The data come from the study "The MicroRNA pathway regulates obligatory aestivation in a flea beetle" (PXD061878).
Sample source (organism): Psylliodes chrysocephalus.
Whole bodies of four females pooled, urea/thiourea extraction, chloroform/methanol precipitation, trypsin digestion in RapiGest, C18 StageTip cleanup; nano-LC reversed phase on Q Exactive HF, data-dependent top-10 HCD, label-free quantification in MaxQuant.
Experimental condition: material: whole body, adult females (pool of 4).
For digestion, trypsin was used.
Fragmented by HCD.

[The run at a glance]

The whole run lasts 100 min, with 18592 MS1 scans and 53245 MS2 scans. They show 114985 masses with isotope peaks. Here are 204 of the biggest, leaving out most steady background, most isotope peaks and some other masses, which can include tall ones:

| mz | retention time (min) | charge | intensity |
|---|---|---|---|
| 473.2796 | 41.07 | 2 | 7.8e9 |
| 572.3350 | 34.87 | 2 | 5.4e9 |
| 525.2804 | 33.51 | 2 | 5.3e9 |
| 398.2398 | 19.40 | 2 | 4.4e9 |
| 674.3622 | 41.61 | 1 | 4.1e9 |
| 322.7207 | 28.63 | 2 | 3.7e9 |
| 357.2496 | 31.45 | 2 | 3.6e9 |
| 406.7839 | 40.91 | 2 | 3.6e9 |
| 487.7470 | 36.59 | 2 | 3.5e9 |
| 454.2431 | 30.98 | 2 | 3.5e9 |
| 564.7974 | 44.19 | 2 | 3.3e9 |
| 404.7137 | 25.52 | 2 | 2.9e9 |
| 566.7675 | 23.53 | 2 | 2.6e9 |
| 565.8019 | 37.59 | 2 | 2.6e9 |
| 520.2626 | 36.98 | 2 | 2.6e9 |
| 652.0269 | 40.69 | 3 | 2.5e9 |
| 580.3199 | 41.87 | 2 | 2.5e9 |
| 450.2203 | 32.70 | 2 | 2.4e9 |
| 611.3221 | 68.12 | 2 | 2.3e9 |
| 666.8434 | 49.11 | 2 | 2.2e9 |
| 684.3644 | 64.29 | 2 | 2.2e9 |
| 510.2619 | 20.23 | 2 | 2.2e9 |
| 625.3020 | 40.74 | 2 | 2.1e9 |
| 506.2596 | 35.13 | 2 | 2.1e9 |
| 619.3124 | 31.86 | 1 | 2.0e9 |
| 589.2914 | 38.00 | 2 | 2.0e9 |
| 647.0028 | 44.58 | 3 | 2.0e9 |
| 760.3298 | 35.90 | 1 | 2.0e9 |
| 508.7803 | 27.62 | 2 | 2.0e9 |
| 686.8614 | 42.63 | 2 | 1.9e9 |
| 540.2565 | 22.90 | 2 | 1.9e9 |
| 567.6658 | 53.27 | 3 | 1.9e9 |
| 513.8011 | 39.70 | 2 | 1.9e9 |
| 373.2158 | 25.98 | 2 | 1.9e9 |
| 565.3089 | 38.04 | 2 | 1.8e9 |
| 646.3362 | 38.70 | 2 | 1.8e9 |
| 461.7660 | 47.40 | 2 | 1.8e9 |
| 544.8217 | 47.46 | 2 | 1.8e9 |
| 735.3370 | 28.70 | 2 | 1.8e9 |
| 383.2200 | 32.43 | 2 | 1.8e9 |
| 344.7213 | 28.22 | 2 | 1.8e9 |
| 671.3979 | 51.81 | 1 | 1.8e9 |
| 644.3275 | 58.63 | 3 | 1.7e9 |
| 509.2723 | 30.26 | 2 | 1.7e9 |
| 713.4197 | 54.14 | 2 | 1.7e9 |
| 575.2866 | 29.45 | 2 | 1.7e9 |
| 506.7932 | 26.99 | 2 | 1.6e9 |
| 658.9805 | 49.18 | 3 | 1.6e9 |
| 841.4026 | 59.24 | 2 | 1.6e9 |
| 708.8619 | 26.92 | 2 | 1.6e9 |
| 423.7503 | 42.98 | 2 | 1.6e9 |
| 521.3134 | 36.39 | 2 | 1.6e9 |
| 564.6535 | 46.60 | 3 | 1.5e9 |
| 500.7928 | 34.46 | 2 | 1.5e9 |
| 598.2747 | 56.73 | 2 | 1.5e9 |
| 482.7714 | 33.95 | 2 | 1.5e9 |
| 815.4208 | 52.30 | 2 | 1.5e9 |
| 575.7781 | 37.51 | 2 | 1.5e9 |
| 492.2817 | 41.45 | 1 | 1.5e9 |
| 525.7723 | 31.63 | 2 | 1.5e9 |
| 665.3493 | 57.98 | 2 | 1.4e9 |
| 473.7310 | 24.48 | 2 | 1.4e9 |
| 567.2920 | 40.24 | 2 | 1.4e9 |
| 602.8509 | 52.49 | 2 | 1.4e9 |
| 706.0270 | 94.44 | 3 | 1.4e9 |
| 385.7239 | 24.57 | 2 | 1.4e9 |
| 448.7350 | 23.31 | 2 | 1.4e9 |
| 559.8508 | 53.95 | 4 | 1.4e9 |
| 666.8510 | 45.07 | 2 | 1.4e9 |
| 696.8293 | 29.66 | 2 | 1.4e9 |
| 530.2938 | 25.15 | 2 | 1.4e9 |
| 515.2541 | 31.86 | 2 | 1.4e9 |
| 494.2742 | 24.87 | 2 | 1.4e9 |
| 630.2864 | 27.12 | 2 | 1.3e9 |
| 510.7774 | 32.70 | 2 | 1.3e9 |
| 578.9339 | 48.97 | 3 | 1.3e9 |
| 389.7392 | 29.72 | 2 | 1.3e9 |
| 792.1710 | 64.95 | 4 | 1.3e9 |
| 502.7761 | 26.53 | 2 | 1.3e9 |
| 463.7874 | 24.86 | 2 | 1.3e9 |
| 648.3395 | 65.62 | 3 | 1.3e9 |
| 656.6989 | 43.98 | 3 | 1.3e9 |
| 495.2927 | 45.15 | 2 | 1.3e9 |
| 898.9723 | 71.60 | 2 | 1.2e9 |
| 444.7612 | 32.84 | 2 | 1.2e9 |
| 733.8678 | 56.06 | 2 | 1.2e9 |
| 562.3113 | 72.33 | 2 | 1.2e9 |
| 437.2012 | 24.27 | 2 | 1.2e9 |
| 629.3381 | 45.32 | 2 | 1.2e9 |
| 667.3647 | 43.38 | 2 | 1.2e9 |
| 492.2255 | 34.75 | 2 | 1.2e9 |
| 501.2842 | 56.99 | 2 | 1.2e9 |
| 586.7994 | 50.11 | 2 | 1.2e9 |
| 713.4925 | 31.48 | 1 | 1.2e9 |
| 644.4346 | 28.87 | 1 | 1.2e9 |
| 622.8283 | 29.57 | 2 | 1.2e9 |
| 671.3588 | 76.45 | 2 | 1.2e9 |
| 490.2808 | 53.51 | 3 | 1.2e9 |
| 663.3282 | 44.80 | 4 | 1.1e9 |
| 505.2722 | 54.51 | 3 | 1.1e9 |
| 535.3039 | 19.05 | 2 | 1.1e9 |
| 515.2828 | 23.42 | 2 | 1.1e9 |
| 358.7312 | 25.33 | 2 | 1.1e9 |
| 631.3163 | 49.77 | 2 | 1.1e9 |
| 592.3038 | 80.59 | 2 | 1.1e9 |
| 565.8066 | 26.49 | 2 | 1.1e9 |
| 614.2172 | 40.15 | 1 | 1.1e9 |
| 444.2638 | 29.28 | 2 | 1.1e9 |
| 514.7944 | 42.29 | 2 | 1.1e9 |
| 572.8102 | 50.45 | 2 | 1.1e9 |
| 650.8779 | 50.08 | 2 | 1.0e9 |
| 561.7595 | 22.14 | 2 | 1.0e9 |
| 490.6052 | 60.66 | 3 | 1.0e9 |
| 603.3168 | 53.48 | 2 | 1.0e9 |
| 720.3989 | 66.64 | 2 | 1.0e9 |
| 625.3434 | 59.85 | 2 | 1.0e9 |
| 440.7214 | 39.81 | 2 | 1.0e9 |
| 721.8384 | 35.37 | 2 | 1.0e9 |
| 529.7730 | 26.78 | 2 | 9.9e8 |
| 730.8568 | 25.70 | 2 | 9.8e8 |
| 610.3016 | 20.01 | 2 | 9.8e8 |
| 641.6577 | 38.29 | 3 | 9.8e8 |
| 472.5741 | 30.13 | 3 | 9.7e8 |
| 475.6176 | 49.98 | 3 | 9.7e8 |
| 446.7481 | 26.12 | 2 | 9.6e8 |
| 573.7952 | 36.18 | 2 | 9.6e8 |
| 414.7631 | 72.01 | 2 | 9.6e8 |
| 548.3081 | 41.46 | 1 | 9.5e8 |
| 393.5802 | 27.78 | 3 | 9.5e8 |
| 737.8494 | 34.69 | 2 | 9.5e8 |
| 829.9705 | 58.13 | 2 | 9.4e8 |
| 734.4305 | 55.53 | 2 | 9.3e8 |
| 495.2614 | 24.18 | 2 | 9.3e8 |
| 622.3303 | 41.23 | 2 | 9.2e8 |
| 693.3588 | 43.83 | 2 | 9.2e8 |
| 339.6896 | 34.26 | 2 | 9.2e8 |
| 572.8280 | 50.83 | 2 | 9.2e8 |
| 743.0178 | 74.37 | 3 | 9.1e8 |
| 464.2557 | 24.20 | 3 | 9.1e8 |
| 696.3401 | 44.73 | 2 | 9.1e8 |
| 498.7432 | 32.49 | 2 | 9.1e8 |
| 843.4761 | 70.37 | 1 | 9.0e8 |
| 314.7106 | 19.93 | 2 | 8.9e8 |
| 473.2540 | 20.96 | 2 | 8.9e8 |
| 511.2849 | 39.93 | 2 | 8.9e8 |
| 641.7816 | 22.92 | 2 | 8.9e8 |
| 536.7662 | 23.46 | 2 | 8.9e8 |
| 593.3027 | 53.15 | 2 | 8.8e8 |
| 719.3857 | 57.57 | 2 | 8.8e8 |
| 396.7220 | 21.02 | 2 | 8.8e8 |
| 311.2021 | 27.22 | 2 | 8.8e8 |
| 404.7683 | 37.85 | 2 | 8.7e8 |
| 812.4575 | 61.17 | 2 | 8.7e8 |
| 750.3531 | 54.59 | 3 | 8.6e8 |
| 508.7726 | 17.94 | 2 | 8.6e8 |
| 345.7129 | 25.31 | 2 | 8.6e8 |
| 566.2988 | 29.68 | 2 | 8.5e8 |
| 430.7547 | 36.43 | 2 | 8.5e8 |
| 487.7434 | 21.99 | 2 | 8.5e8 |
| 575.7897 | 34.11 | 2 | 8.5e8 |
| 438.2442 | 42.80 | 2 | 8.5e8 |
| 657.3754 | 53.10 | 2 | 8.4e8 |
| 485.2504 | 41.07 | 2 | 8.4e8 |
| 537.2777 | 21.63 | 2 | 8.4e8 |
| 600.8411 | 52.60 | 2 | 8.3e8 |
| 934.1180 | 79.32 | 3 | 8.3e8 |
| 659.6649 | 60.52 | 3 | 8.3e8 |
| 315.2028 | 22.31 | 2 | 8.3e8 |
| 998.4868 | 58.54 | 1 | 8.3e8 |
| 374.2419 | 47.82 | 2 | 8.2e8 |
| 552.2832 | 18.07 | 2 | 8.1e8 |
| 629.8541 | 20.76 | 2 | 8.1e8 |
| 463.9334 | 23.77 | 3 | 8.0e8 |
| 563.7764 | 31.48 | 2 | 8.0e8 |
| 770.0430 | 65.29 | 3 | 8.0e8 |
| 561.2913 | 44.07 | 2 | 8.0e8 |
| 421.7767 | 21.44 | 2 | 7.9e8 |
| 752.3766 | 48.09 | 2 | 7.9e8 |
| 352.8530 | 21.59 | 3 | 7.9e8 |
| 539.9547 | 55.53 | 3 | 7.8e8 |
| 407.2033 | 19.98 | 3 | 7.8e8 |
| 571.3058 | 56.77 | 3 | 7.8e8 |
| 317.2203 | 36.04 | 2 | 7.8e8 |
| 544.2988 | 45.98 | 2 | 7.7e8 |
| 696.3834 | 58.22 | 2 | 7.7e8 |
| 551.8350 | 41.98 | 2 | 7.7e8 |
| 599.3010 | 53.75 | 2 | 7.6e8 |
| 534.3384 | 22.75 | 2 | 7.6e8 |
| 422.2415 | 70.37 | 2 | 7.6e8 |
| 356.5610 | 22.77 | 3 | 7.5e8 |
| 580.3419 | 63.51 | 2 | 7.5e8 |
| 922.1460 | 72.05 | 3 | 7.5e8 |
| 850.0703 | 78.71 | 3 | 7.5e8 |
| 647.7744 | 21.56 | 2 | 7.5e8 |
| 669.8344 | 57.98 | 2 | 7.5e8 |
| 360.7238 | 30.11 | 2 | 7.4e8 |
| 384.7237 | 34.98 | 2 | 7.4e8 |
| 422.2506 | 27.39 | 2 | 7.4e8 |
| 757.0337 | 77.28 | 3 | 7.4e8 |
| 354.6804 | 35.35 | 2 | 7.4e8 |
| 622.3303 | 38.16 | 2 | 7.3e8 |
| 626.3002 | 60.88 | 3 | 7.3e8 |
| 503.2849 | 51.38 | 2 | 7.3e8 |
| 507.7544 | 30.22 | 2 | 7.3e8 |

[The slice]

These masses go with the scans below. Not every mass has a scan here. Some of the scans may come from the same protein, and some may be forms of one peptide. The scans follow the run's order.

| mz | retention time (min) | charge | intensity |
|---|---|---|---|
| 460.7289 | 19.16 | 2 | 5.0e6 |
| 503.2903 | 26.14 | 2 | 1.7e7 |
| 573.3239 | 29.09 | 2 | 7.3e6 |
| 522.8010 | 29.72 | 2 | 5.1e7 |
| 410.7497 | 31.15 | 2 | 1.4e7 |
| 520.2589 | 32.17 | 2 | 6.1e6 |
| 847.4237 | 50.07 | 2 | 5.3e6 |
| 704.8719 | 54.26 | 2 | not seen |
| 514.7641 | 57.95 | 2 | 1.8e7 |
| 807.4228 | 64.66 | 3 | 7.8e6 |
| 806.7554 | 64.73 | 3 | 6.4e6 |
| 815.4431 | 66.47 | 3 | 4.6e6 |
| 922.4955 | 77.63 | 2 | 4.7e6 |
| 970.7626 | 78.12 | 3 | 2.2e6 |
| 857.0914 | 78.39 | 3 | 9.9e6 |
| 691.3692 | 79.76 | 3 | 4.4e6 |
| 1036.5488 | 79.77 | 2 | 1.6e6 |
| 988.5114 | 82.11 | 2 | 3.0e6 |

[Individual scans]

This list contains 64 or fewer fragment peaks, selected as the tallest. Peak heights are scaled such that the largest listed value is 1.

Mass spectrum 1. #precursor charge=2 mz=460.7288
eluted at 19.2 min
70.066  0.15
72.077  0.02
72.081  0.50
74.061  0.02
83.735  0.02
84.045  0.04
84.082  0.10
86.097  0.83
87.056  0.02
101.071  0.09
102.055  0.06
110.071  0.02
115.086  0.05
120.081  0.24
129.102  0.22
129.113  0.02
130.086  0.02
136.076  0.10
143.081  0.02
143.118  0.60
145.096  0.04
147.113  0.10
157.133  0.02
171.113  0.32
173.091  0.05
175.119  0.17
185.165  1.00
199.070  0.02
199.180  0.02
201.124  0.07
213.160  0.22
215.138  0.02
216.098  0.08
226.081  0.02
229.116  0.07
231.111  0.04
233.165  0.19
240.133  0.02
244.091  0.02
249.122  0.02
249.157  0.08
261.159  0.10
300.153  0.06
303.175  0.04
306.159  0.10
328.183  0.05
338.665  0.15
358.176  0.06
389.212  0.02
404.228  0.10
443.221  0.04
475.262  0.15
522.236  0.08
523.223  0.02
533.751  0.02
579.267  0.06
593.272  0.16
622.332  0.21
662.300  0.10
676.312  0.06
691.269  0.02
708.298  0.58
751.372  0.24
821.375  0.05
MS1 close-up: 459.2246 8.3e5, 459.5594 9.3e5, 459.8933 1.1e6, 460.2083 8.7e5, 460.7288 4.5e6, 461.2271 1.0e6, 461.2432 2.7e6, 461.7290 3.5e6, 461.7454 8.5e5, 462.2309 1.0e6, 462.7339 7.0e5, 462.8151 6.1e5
Candidate: VIDASEMR (99%)
Protein: Methanethiol oxidase (PSYICH_LOCUS6523, A0A9P0CSW1)
Fragment assignments: V immonium 72.081 | E-H2O immonium 84.045 | L/I immonium 86.097 | E immonium 102.055 | R immonium 129.113 | y1 175.119 | a2 185.165 | int. ID-CO 201.124 | b2 213.160 | int. ID 229.116 | y2 306.159 | b3 328.183 | y4 522.236 | y5 593.272 | y6-NH3 691.269 | y6 708.298 | y7 821.375
Apparently also in the isolation window: AVEFATQR, charge 2, m/z 461.24; its peaks: b2 171.113 | b3 300.153 | y2 303.175 | y4 475.262 | y5 622.332 | y6 751.372

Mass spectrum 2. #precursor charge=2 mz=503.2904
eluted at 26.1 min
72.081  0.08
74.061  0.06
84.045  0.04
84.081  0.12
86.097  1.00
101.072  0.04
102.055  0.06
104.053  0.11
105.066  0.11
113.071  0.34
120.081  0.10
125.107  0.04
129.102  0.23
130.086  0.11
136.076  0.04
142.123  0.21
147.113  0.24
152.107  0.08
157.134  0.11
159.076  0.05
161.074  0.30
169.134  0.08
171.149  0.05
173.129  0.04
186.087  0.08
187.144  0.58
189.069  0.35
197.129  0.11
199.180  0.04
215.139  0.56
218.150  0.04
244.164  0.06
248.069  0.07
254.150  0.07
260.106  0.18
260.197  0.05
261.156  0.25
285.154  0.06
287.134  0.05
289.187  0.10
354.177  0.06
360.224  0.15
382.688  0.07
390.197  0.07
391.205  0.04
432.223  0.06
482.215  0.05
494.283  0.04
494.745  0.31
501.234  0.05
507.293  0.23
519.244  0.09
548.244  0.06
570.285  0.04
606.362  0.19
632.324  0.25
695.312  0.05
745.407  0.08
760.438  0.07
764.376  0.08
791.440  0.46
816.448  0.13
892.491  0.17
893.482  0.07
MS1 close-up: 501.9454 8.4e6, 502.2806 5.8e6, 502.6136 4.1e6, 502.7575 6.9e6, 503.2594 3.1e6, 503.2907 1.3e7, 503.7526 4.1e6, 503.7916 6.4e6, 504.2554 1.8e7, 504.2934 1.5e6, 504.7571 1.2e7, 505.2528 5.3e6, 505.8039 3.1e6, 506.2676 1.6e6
Candidate: LTGQVFVGGK (99%)
Protein: Methanethiol oxidase (PSYICH_LOCUS6523, A0A9P0CSW1)
Fragment assignments: V immonium 72.081 | T immonium 74.061 | Q-NH3 immonium 84.045 | K-NH3 immonium 84.081 | L/I immonium 86.097 | Q immonium 101.072 | F immonium 120.081 | y1-H2O 129.102 | y1-NH3 130.086 | y1 147.113 | int. TG 159.076 | int. GQ 186.087 | a2 187.144 | b2-H2O 197.129 | b2 215.139 | a3 244.164 | y5 2+ 254.150 | y3 261.156 | int. GQV 285.154 | int. TGQ 287.134 | y4 360.224 | int. GQVF 432.223 | precursor-H2O 2+ 494.283 | y5 507.293 | y6 606.362 | y8 791.440 | y9 892.491

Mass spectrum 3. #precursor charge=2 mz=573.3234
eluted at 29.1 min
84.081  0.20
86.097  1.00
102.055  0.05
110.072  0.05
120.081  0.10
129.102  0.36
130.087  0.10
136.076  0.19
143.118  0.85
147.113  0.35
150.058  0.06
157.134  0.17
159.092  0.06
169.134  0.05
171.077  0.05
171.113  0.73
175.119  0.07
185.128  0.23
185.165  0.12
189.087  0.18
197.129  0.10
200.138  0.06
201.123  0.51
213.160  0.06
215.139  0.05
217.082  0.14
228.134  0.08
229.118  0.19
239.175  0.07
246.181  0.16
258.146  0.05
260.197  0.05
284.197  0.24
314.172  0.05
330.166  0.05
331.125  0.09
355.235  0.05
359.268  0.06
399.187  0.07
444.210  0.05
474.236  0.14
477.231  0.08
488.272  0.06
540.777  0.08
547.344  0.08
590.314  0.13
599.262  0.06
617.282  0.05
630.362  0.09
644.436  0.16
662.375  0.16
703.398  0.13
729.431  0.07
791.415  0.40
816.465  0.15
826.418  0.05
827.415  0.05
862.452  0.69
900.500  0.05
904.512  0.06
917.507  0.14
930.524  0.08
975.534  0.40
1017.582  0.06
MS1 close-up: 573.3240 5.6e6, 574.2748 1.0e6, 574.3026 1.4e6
Candidate: [Carbamidomethyl]-IITMQNQIK (70%); or AIVAMGNTQIK (5%)
More than one peptide fits the precursor and some of the fragments.
Protein: DUF4795 domain-containing protein (PSYICH_LOCUS5721, A0A9P0CRY5), if the peptide is right
Fragment assignments, taking the likeliest candidate: K-NH3 immonium 84.081 | L/I immonium 86.097 | y1-H2O 129.102 | y1-NH3 130.087 | a1 143.118 | y1 147.113 | b1 171.113 | int. IT-H2O 197.129 | int. IT 215.139 | y2 260.197 | b2 284.197 | y8 2+ 488.272 | y5 630.362 | y7 862.452 | y8 975.534

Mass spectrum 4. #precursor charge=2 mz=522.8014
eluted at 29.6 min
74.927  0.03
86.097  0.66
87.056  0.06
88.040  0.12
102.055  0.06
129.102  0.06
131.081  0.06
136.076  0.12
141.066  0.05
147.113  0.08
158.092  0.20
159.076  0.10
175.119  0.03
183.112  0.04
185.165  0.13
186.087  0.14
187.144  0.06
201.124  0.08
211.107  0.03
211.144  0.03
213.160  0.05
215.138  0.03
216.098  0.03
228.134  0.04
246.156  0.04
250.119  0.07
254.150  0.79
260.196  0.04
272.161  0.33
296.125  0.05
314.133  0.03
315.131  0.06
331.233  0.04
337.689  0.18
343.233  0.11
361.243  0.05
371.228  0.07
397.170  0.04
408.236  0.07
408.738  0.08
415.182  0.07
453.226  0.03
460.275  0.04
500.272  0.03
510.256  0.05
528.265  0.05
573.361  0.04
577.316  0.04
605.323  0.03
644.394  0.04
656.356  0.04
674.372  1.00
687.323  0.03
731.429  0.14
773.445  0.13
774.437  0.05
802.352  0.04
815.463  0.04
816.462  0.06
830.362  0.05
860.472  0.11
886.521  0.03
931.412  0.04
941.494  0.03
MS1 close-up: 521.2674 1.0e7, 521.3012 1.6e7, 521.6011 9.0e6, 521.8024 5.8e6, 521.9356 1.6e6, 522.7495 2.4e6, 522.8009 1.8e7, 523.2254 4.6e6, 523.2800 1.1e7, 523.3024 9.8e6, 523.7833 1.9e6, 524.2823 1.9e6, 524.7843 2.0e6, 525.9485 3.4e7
Candidate: SAIEAAQ[Deamidated]IIK (95%)
Protein: Carbohydrate kinase PfkB domain-containing protein (PSYICH_LOCUS3606, A0A9P0G933)
Fragment assignments: L/I immonium 86.097 | E immonium 102.055 | y1-H2O 129.102 | a2 131.081 | b2-H2O 141.066 | y1 147.113 | b2 159.076 | b3-H2O 254.150 | y2 260.196 | b3 272.161 | y5 573.361 | y6 644.394 | y7 773.445 | y8 886.521

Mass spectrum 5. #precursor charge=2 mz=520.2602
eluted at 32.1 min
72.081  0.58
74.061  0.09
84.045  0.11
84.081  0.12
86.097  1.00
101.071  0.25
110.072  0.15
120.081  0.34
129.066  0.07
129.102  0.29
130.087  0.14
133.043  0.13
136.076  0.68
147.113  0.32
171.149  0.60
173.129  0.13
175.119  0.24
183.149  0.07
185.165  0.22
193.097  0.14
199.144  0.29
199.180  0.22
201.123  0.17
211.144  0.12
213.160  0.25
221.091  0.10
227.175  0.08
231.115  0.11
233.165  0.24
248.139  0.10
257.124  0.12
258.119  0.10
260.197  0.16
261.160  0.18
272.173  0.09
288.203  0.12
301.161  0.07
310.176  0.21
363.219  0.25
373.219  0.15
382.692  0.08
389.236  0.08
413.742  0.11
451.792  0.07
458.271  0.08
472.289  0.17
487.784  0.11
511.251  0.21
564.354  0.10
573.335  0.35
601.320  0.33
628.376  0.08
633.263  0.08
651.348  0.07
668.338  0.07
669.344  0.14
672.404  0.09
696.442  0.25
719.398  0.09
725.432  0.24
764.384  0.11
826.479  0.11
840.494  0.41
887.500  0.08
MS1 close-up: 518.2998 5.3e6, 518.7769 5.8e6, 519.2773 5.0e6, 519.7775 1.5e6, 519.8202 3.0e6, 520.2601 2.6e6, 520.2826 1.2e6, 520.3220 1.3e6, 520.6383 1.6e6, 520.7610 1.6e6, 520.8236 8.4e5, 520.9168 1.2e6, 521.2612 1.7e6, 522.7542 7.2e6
Candidate: QFYPDLEK (55%)
Protein: Methanethiol oxidase (PSYICH_LOCUS6523, A0A9P0CSW1), if the peptide is right
Fragment assignments: E-H2O immonium 84.045 | K-NH3 immonium 84.081 | L/I immonium 86.097 | a1 101.071 | F immonium 120.081 | y1-H2O 129.102 | y1-NH3 130.087 | Y immonium 136.076 | y1 147.113 | a2 248.139 | b2-H2O 258.119 | y5 2+ 301.161 | y6 2+ 382.692 | y3 389.236 | precursor-H2O 2+ 511.251 | y5 601.320 | b5-H2O 633.263 | y6 764.384

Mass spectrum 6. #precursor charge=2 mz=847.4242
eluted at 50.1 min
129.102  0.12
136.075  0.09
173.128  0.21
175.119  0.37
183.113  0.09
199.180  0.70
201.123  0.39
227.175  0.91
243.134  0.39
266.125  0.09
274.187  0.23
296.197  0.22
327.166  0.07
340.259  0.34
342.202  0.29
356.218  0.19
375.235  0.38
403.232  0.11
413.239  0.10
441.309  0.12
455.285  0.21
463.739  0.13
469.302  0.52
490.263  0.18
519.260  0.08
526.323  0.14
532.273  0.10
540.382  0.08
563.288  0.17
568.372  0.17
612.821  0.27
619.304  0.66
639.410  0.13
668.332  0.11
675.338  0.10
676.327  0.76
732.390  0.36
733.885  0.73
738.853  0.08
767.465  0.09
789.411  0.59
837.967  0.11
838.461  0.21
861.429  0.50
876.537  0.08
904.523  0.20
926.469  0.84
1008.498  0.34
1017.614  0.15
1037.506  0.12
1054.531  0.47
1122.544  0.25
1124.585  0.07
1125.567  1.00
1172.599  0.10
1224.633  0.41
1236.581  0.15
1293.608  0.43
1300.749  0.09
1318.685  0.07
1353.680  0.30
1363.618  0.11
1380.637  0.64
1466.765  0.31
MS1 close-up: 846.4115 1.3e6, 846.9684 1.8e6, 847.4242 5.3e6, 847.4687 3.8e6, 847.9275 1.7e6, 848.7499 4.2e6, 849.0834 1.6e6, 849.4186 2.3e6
Candidate: LSISGNNFEISEEVR (99%)
Protein: Carbohydrate kinase PfkB domain-containing protein (PSYICH_LOCUS3606, A0A9P0G933)
Fragment assignments: a2 173.128 | y1 175.119 | b2-H2O 183.113 | b2 201.123 | y2 274.187 | b3-H2O 296.197 | y3 403.232 | y4 532.273 | y5 619.304 | b7-H2O 668.332 | y6 732.390 | y13-NH3 2+ 738.853 | y7 861.429 | y8 1008.498 | y9 1122.544 | y10 1236.581 | y11 1293.608 | y12-NH3 1363.618 | y12 1380.637

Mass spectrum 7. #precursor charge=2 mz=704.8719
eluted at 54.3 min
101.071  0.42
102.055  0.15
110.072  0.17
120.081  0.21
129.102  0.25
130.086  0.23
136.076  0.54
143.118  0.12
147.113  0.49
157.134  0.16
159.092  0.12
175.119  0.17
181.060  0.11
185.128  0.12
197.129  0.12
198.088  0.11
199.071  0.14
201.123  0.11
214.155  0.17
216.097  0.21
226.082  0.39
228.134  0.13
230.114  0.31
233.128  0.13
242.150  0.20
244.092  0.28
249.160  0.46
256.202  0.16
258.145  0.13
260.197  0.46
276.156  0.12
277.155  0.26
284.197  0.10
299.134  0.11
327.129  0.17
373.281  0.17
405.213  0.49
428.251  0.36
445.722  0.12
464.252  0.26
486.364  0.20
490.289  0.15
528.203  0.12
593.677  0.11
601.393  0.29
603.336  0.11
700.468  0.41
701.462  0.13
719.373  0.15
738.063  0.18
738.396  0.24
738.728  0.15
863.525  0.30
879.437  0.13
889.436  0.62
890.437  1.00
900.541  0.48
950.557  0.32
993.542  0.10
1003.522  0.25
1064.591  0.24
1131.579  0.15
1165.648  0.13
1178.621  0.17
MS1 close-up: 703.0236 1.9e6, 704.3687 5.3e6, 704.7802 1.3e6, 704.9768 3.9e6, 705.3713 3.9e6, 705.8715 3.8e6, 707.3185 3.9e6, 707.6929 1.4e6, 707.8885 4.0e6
Candidate: ENTNSYVDLIIK (99%)
Protein: CN hydrolase domain-containing protein (PSYICH_LOCUS14671, A0A9P0D7Q9)
Fragment assignments: a1 102.055 | y1-H2O 129.102 | y1-NH3 130.086 | Y immonium 136.076 | y1 147.113 | a2 216.097 | b2-H2O 226.082 | b2 244.092 | y2 260.197 | b3-H2O 327.129 | y3 373.281 | y4 486.364 | b5-H2O 528.203 | y5 601.393 | y7 863.525 | y8 950.557 | y9 1064.591 | y10 1165.648

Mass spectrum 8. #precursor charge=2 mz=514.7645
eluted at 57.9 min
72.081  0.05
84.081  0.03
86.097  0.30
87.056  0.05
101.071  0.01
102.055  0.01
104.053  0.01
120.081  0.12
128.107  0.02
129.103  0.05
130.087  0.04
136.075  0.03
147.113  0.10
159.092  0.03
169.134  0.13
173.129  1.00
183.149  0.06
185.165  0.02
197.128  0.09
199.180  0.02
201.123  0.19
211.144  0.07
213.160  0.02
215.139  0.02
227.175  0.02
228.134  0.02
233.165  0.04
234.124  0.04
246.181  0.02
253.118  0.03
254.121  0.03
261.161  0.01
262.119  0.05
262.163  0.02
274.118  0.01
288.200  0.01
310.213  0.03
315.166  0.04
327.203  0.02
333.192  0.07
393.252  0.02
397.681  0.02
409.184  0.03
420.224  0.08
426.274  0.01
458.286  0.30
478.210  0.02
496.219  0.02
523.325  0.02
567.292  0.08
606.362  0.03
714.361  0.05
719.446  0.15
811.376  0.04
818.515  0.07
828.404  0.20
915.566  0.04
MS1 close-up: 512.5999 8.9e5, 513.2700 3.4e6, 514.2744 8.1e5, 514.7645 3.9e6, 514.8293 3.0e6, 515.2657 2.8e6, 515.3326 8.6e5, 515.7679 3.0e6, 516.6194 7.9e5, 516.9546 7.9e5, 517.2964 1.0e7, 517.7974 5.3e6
Candidate: SINFFSWK (99%)
Protein: Methanethiol oxidase (PSYICH_LOCUS6523, A0A9P0CSW1)
Fragment assignments: K-NH3 immonium 84.081 | L/I immonium 86.097 | N immonium 87.056 | F immonium 120.081 | y1-H2O 129.103 | y1-NH3 130.087 | y1 147.113 | W immonium 159.092 | a2 173.129 | b2 201.123 | int. IN 228.134 | int. NF-CO 234.124 | int. NF 262.119 | int. SW 274.118 | b3 315.166 | y2 333.192 | int. NFF 409.184 | y3 420.224 | int. NFFS 496.219 | y4 567.292 | y5 714.361 | y6-NH3 811.376 | y6 828.404

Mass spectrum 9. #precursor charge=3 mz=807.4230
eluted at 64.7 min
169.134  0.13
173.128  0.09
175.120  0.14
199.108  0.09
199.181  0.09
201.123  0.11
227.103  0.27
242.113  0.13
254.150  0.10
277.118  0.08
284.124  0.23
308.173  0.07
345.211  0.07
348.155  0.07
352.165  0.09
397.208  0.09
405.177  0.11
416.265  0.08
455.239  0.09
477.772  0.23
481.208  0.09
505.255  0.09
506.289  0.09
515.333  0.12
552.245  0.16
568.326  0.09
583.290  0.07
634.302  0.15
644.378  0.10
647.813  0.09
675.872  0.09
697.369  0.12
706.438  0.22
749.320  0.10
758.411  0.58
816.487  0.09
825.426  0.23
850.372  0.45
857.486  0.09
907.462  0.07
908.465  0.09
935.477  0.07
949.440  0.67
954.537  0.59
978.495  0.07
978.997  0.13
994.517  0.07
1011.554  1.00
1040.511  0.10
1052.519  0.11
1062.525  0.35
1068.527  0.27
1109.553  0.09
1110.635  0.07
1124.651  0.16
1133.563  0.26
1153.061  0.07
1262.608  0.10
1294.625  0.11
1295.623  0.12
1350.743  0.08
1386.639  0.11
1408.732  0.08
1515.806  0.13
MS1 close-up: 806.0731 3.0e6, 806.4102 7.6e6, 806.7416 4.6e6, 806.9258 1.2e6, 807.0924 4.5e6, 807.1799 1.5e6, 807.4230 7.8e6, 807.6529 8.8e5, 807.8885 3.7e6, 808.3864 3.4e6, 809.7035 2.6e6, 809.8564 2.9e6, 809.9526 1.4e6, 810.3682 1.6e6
Candidate: LGHFLEQWGPEIGPVNEVQIR isolated at M+2 (99%)
Protein: DUF4795 domain-containing protein (PSYICH_LOCUS5721, A0A9P0CRY5)
Fragment assignments: y1 175.120 | int. PE-CO 199.108 | int. PE 227.103 | int. GPV 254.150 | int. GPE 284.124 | b3 308.173 | int. GPEI 397.208 | y3 416.265 | b4 455.239 | y8 2+ 477.772 | y9 2+ 506.289 | y4 515.333 | b5 568.326 | b10 2+ 583.290 | y5 644.378 | b11 2+ 647.813 | y12 2+ 675.872 | b6 697.369 | y6 758.411 | b7 825.426 | y7 857.486 | y8 954.537 | y9-NH3 994.517 | y9 1011.554 | b9 1068.527 | y10 1124.651 | b11 1294.625 | b11 isotope 1295.623 | y12 1350.743

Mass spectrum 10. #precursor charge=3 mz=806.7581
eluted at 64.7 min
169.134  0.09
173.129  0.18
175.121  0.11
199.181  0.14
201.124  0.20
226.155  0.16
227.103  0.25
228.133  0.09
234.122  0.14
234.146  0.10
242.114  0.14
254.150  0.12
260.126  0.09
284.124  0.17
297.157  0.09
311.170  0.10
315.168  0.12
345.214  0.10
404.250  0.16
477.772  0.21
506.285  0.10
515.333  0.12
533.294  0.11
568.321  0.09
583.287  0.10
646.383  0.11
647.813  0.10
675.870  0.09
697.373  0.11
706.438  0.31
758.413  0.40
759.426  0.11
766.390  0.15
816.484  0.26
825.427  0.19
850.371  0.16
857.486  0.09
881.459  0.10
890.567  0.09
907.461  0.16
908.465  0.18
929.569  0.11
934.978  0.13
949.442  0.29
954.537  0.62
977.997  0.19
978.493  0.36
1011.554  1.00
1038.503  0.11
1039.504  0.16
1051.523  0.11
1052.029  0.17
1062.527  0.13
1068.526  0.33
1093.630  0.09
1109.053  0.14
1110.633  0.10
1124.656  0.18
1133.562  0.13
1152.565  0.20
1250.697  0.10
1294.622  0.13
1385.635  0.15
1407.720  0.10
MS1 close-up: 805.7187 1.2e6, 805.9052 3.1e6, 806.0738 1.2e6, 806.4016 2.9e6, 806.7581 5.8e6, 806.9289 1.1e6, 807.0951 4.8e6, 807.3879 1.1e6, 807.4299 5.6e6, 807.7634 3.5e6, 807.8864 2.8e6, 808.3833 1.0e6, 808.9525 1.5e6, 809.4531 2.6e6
Candidate: LGHFLEQWGPEIGPVNEVQIR (99%)
Protein: DUF4795 domain-containing protein (PSYICH_LOCUS5721, A0A9P0CRY5)
Fragment assignments: y1 175.121 | int. GPV 254.150 | int. GPE 284.124 | int. PVN 311.170 | y8 2+ 477.772 | y9 2+ 506.285 | y4 515.333 | b5 568.321 | b10 2+ 583.287 | b11 2+ 647.813 | y12 2+ 675.870 | b6 697.373 | y6 758.413 | b7 825.427 | y7 857.486 | y8 954.537 | y9 1011.554 | b9 1068.526 | y10 1124.656 | b11 1294.622 | b12 1407.720

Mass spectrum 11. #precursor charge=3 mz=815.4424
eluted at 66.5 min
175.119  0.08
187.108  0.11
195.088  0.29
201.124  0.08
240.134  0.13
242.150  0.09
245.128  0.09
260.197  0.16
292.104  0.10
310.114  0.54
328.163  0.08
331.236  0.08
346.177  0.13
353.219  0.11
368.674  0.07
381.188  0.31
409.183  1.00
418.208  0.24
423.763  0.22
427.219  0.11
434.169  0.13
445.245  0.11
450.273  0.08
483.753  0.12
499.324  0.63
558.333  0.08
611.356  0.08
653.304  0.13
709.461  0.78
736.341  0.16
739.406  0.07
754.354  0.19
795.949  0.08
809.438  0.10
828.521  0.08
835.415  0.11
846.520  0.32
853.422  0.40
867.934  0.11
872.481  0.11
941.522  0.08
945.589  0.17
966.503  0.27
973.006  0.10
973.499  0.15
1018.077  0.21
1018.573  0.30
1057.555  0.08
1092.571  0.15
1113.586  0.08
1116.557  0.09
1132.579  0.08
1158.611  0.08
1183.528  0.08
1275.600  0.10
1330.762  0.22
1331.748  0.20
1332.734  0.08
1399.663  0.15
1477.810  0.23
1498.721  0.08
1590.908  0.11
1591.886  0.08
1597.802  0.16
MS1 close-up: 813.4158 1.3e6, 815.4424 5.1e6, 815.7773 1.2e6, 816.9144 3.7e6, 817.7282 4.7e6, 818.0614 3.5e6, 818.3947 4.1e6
Candidate: HGDVPFTVLFGNDVVHPIPAAIK isolated at M+1 (99%)
Protein: CN hydrolase domain-containing protein (PSYICH_LOCUS14671, A0A9P0D7Q9)
Fragment assignments: b2 195.088 | int. TV 201.124 | int. PAA 240.134 | int. PF 245.128 | y2 260.197 | b3-H2O 292.104 | b3 310.114 | y3 331.236 | int. PFT 346.177 | int. IPAA 353.219 | b7-H2O 2+ 368.674 | a4 381.188 | b4 409.183 | b8-H2O 2+ 418.208 | y8 2+ 423.763 | b8 2+ 427.219 | int. FGND 434.169 | int. VPFT 445.245 | int. PIPAA 450.273 | b9 2+ 483.753 | y5 499.324 | b6 653.304 | y7 709.461 | b7-H2O 736.341 | y14 2+ 739.406 | b7 754.354 | y15 2+ 795.949 | precursor-NH3 3+ 809.438 | b8-H2O 835.415 | y8 846.520 | b8 853.422 | b16 2+ 867.934 | y9 945.589 | b9 966.503 | b18 2+ 973.006 | b18 2+ isotope 973.499 | y19 2+ 1018.077 | y19 2+ isotope 1018.573 | b21 2+ 1092.571 | b10 1113.586 | y13 1330.762 | b13 1399.663 | y14 1477.810 | b14 1498.721 | y15 1590.908 | b15 1597.802

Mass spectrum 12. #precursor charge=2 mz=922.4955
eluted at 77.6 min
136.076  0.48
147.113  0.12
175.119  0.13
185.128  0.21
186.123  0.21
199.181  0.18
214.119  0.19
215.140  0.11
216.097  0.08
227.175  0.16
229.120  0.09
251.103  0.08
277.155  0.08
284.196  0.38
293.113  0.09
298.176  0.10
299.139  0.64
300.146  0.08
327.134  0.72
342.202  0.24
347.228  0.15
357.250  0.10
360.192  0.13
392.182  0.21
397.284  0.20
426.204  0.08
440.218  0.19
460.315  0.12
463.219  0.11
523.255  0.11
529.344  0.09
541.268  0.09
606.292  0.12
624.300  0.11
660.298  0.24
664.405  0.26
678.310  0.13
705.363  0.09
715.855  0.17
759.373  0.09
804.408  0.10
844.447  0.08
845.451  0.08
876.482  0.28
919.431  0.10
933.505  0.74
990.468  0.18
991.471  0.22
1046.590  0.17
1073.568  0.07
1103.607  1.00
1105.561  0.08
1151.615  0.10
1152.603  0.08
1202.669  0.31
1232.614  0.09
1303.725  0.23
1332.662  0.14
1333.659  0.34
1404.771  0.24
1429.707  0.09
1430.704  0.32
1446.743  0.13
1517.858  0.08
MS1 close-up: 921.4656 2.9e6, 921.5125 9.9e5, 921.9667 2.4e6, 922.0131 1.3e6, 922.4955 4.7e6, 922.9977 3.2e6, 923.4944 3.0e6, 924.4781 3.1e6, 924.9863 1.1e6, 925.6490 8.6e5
Candidate: YYLTTVGLGPDGFLSLK (99%)
Protein: CN hydrolase domain-containing protein (PSYICH_LOCUS14671, A0A9P0D7Q9)
Fragment assignments: Y immonium 136.076 | y1 147.113 | int. LT 215.140 | int. YL 277.155 | a2 299.139 | b2 327.134 | y3 347.228 | b3 440.218 | y4 460.315 | b4-H2O 523.255 | b4 541.268 | b5-H2O 624.300 | y6 664.405 | y8 876.482 | y9 933.505 | y10 1046.590 | y11 1103.607 | y12 1202.669 | y13 1303.725 | y14 1404.771 | y15 1517.858

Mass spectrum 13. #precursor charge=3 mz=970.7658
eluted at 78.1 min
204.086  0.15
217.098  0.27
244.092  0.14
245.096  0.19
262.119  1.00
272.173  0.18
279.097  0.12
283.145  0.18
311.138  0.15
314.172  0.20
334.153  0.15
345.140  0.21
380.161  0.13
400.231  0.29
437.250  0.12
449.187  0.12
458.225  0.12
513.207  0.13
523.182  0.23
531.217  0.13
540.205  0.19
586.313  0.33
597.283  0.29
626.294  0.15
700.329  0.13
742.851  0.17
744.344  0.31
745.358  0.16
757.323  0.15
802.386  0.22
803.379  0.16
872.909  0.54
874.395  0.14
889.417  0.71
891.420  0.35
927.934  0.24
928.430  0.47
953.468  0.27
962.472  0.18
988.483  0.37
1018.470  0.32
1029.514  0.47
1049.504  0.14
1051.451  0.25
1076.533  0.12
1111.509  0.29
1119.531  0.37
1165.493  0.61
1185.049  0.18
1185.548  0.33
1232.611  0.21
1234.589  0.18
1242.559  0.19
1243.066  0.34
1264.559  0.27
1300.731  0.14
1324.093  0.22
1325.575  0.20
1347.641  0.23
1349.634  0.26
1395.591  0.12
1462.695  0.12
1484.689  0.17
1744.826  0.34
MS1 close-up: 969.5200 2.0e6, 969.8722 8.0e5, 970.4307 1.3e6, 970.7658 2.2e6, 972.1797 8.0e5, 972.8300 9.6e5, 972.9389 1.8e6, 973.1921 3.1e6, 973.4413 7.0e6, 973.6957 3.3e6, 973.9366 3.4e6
Candidate: FNYDFWYQPYHDIMVSSEWGAPR isolated at M+2 (99%)
Protein: Methanethiol oxidase (PSYICH_LOCUS6523, A0A9P0CSW1)
Fragment assignments: b2-NH3 245.096 | b2 262.119 | y2 272.173 | int. YD 279.097 | int. FW 334.153 | y4 400.231 | int. PYHD 513.207 | b4-NH3 523.182 | b4 540.205 | y5 586.313 | int. PYHDI 626.294 | y13 2+ 742.851 | y7 802.386 | y15 2+ 872.909 | y8 889.417 | y16-H2O 2+ 927.934 | y16-NH3 2+ 928.430 | y9 988.483 | y17 2+ 1018.470 | y18 2+ 1111.509 | y10 1119.531 | y19 2+ 1185.049 | y19 2+ isotope 1185.548 | y11 1232.611 | y20 2+ 1242.559 | y20 2+ isotope 1243.066 | y21 2+ 1324.093 | y12 1347.641 | y13 1484.689 | y15 1744.826

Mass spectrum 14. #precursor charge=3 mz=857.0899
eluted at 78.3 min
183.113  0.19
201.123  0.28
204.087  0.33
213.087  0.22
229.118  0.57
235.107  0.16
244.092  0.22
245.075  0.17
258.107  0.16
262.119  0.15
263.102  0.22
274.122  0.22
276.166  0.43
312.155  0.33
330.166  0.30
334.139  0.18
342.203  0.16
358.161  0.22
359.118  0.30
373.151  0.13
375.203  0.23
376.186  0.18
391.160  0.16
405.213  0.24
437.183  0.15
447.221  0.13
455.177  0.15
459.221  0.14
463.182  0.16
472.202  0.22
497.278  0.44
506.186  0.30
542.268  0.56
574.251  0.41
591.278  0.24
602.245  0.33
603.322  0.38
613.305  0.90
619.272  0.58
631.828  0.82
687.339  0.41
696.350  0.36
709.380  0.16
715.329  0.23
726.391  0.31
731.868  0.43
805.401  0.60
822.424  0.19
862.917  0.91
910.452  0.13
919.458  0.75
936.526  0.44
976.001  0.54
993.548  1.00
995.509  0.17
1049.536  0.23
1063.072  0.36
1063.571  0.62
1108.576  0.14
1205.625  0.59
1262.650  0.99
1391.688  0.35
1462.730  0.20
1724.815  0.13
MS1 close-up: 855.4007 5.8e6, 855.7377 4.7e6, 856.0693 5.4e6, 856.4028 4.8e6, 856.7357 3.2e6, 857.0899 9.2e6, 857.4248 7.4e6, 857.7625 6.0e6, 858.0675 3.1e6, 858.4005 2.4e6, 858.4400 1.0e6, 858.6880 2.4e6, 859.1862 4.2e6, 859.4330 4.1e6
Candidate: LDENFLIDFAEGPDGPLLAHETR (99%)
Protein: Methanethiol oxidase (PSYICH_LOCUS6523, A0A9P0CSW1)
Fragment assignments: a2 201.123 | int. PD 213.087 | b2 229.118 | int. DF-CO 235.107 | int. EN 244.092 | int. DE 245.075 | int. AEG 258.107 | int. NF 262.119 | int. DF 263.102 | y2 276.166 | a3 330.166 | int. DFA 334.139 | int. LID 342.203 | b3 358.161 | int. DEN 359.118 | int. ENF-H2O 373.151 | int. NFL 375.203 | int. IDF 376.186 | int. ENF 391.160 | y3 405.213 | int. IDFA 447.221 | b4-NH3 455.177 | int. DFAE 463.182 | b4 472.202 | y9 2+ 497.278 | int. DENF 506.186 | y4 542.268 | a5 591.278 | b5-NH3 602.245 | y11 2+ 603.322 | y5 613.305 | b5 619.272 | y12 2+ 631.828 | y13-H2O 2+ 687.339 | y13 2+ 696.350 | b6-NH3 715.329 | y6 726.391 | y14 2+ 731.868 | y15 2+ 805.401 | y16 2+ 862.917 | y17-H2O 2+ 910.452 | y17 2+ 919.458 | y8 936.526 | y18 2+ 976.001 | y9 993.548 | y19 2+ 1049.536 | y10 1108.576 | y11 1205.625 | y12 1262.650 | y13 1391.688 | y14 1462.730 | y16 1724.815

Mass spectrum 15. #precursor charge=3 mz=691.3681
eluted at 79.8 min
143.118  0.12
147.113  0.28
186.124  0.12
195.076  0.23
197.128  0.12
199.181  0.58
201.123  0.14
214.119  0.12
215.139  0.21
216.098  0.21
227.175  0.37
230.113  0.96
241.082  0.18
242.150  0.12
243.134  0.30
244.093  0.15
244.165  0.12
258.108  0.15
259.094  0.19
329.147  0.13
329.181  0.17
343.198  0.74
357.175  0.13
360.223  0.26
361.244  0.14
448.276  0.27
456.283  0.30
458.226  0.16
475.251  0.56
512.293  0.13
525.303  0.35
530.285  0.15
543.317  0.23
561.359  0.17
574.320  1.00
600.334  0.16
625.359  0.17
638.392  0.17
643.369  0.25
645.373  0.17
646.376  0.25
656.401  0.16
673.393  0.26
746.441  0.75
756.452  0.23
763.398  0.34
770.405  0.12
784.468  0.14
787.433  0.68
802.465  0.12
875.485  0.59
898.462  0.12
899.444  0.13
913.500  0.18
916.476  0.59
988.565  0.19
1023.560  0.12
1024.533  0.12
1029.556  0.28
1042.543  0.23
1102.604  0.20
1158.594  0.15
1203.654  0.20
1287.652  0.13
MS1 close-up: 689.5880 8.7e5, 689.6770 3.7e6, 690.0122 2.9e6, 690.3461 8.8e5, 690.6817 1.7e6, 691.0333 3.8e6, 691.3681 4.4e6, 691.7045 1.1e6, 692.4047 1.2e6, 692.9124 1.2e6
Candidate: TQLLSLQEELENVVDNVK isolated at M+1 (99%)
Protein: DUF4795 domain-containing protein (PSYICH_LOCUS5721, A0A9P0CRY5)
Fragment assignments: y1 147.113 | int. NV-CO 186.124 | int. LL-CO 199.181 | int. LS 201.123 | int. NV 214.119 | int. EL-CO 215.139 | int. EN-CO 216.098 | int. LL 227.175 | b2 230.113 | int. EE-H2O 241.082 | int. QL 242.150 | int. EL 243.134 | int. EN 244.093 | int. QE 258.108 | int. EE 259.094 | int. VDN 329.147 | int. SLQ 329.181 | b3 343.198 | int. LEN 357.175 | y3 360.223 | b4 456.283 | y4-NH3 458.226 | y4 475.251 | b5-H2O 525.303 | b5 543.317 | y5 574.320 | b6-H2O 638.392 | b6 656.401 | y6 673.393 | y7-NH3 770.405 | y7 787.433 | y8-H2O 898.462 | y8-NH3 899.444 | b8 913.500 | y8 916.476 | b9-H2O 1024.533 | y9 1029.556 | b9 1042.543 | y10 1158.594 | y11 1287.652

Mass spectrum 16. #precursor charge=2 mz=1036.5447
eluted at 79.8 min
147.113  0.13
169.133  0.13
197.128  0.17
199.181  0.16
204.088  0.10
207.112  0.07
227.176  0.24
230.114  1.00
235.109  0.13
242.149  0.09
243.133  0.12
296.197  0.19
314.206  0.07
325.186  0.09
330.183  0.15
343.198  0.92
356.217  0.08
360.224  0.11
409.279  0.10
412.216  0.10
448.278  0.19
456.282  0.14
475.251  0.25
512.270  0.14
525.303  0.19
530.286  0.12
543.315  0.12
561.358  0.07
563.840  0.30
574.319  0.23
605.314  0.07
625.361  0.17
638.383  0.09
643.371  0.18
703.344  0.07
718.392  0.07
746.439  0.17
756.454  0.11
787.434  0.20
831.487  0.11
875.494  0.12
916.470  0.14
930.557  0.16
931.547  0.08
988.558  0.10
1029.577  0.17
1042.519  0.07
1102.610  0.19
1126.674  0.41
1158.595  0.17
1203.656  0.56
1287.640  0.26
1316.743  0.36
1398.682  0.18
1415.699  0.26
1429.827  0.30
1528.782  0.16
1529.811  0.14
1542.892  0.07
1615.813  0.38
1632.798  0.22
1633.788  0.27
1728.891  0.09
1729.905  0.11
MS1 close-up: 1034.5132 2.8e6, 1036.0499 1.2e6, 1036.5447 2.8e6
Candidate: TQLLSLQEELENVVDNVK isolated at M+1 (90%)
Protein: DUF4795 domain-containing protein (PSYICH_LOCUS5721, A0A9P0CRY5)
Fragment assignments: y1 147.113 | int. LL-CO 199.181 | int. LL 227.176 | b2 230.114 | int. QL 242.149 | int. EL 243.133 | int. LLS-H2O 296.197 | int. LLS 314.206 | b3-H2O 325.186 | b3 343.198 | y3 360.224 | b4 456.282 | y4 475.251 | b5-H2O 525.303 | b5 543.315 | y5 574.319 | b6-H2O 638.383 | y7 787.434 | y8 916.470 | y10 1158.595 | y11 1287.640 | y12-NH3 1398.682 | y12 1415.699 | y13 1528.782 | y14 1615.813 | y15 1728.891 | y15 isotope 1729.905

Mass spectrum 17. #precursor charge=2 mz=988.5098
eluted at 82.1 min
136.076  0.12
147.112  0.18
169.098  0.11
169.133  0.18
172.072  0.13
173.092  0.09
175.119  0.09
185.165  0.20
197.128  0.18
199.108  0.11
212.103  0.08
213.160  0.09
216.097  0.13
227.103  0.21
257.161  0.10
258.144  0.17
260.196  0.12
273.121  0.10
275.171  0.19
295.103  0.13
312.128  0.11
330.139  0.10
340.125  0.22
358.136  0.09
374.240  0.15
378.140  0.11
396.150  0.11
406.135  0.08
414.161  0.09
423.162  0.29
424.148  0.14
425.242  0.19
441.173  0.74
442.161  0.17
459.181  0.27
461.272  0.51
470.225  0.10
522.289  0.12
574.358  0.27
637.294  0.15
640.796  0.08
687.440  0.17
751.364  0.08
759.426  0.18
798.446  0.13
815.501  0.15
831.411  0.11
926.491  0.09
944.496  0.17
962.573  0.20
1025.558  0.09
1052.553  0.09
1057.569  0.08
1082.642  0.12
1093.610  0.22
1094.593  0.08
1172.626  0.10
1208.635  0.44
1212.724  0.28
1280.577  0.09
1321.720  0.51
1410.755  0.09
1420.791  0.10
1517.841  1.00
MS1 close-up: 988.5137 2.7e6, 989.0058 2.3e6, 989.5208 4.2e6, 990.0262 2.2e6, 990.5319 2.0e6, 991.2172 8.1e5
Candidate: EGGNTPVLDMFQILSVQK (99%)
Protein: DUF4795 domain-containing protein (PSYICH_LOCUS5721, A0A9P0CRY5)
Fragment assignments: y1 147.112 | int. PV-CO 169.133 | int. GN 172.072 | int. VL-CO 185.165 | int. PV 197.128 | int. TP 199.108 | int. VL 213.160 | a3 216.097 | y2-H2O 257.161 | y2-NH3 258.144 | int. GNT 273.121 | y2 275.171 | a4 330.139 | b4-H2O 340.125 | b4 358.136 | y3 374.240 | int. PVLD 425.242 | b5-H2O 441.173 | b5-NH3 442.161 | b5 459.181 | y4 461.272 | y5 574.358 | b7-H2O 637.294 | y6 687.440 | b8-NH3 751.364 | y13 2+ 759.426 | y7 815.501 | y8 962.573 | y9 1093.610 | y10 1208.635 | y11 1321.720 | y12 1420.791 | y13 1517.841

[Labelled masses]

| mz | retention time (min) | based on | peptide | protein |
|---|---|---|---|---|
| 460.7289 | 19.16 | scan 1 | VIDASEMR | Methanethiol oxidase (A0A9P0CSW1) |
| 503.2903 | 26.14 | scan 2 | LTGQVFVGGK | Methanethiol oxidase (A0A9P0CSW1) |
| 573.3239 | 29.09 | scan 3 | [Carbamidomethyl]-IITMQNQIK (uncertain) | DUF4795 domain-containing protein (A0A9P0CRY5), if the peptide is right |
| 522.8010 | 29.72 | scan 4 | SAIEAAQ[Deamidated]IIK | Carbohydrate kinase PfkB domain-containing protein (A0A9P0G933) |
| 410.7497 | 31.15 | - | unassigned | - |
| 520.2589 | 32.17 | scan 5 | QFYPDLEK (uncertain) | Methanethiol oxidase (A0A9P0CSW1), if the peptide is right |
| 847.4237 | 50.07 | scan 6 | LSISGNNFEISEEVR | Carbohydrate kinase PfkB domain-containing protein (A0A9P0G933) |
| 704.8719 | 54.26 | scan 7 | ENTNSYVDLIIK | CN hydrolase domain-containing protein (A0A9P0D7Q9) |
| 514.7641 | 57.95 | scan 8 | SINFFSWK | Methanethiol oxidase (A0A9P0CSW1) |
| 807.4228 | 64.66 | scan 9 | LGHFLEQWGPEIGPVNEVQIR isolated at M+2 | DUF4795 domain-containing protein (A0A9P0CRY5) |
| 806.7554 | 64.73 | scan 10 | LGHFLEQWGPEIGPVNEVQIR | DUF4795 domain-containing protein (A0A9P0CRY5) |
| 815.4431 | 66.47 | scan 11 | HGDVPFTVLFGNDVVHPIPAAIK isolated at M+1 | CN hydrolase domain-containing protein (A0A9P0D7Q9) |
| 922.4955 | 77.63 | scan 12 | YYLTTVGLGPDGFLSLK | CN hydrolase domain-containing protein (A0A9P0D7Q9) |
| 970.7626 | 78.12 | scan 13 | FNYDFWYQPYHDIMVSSEWGAPR isolated at M+2 | Methanethiol oxidase (A0A9P0CSW1) |
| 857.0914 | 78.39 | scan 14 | LDENFLIDFAEGPDGPLLAHETR | Methanethiol oxidase (A0A9P0CSW1) |
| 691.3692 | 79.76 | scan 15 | TQLLSLQEELENVVDNVK isolated at M+1 | DUF4795 domain-containing protein (A0A9P0CRY5) |
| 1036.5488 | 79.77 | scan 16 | TQLLSLQEELENVVDNVK isolated at M+1 | DUF4795 domain-containing protein (A0A9P0CRY5) |
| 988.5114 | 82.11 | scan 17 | EGGNTPVLDMFQILSVQK | DUF4795 domain-containing protein (A0A9P0CRY5) |

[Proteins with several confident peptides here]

- Scans 1, 2, 8, 13 and 14: 5 peptides of Methanethiol oxidase (PSYICH_LOCUS6523, A0A9P0CSW1). These scans cover residues 122-129, 186-208, 228-235, 348-357 and 441-463 of its 478 residues. Scan 5 may belong here too.
- Scans 4 and 6: 2 peptides of Carbohydrate kinase PfkB domain-containing protein (PSYICH_LOCUS3606, A0A9P0G933). These scans cover residues 24-38 and 233-242 of its 683 residues.
- Scans 7, 11 and 12: 3 peptides of CN hydrolase domain-containing protein (PSYICH_LOCUS14671, A0A9P0D7Q9). These scans cover residues 45-56, 134-150 and 180-202 of its 514 residues.
- Scans 9, 10, 15, 16 and 17: 3 peptides of DUF4795 domain-containing protein (PSYICH_LOCUS5721, A0A9P0CRY5). These scans cover residues 147-164, 340-357 and 592-612 of its 652 residues. Scan 3 may belong here too.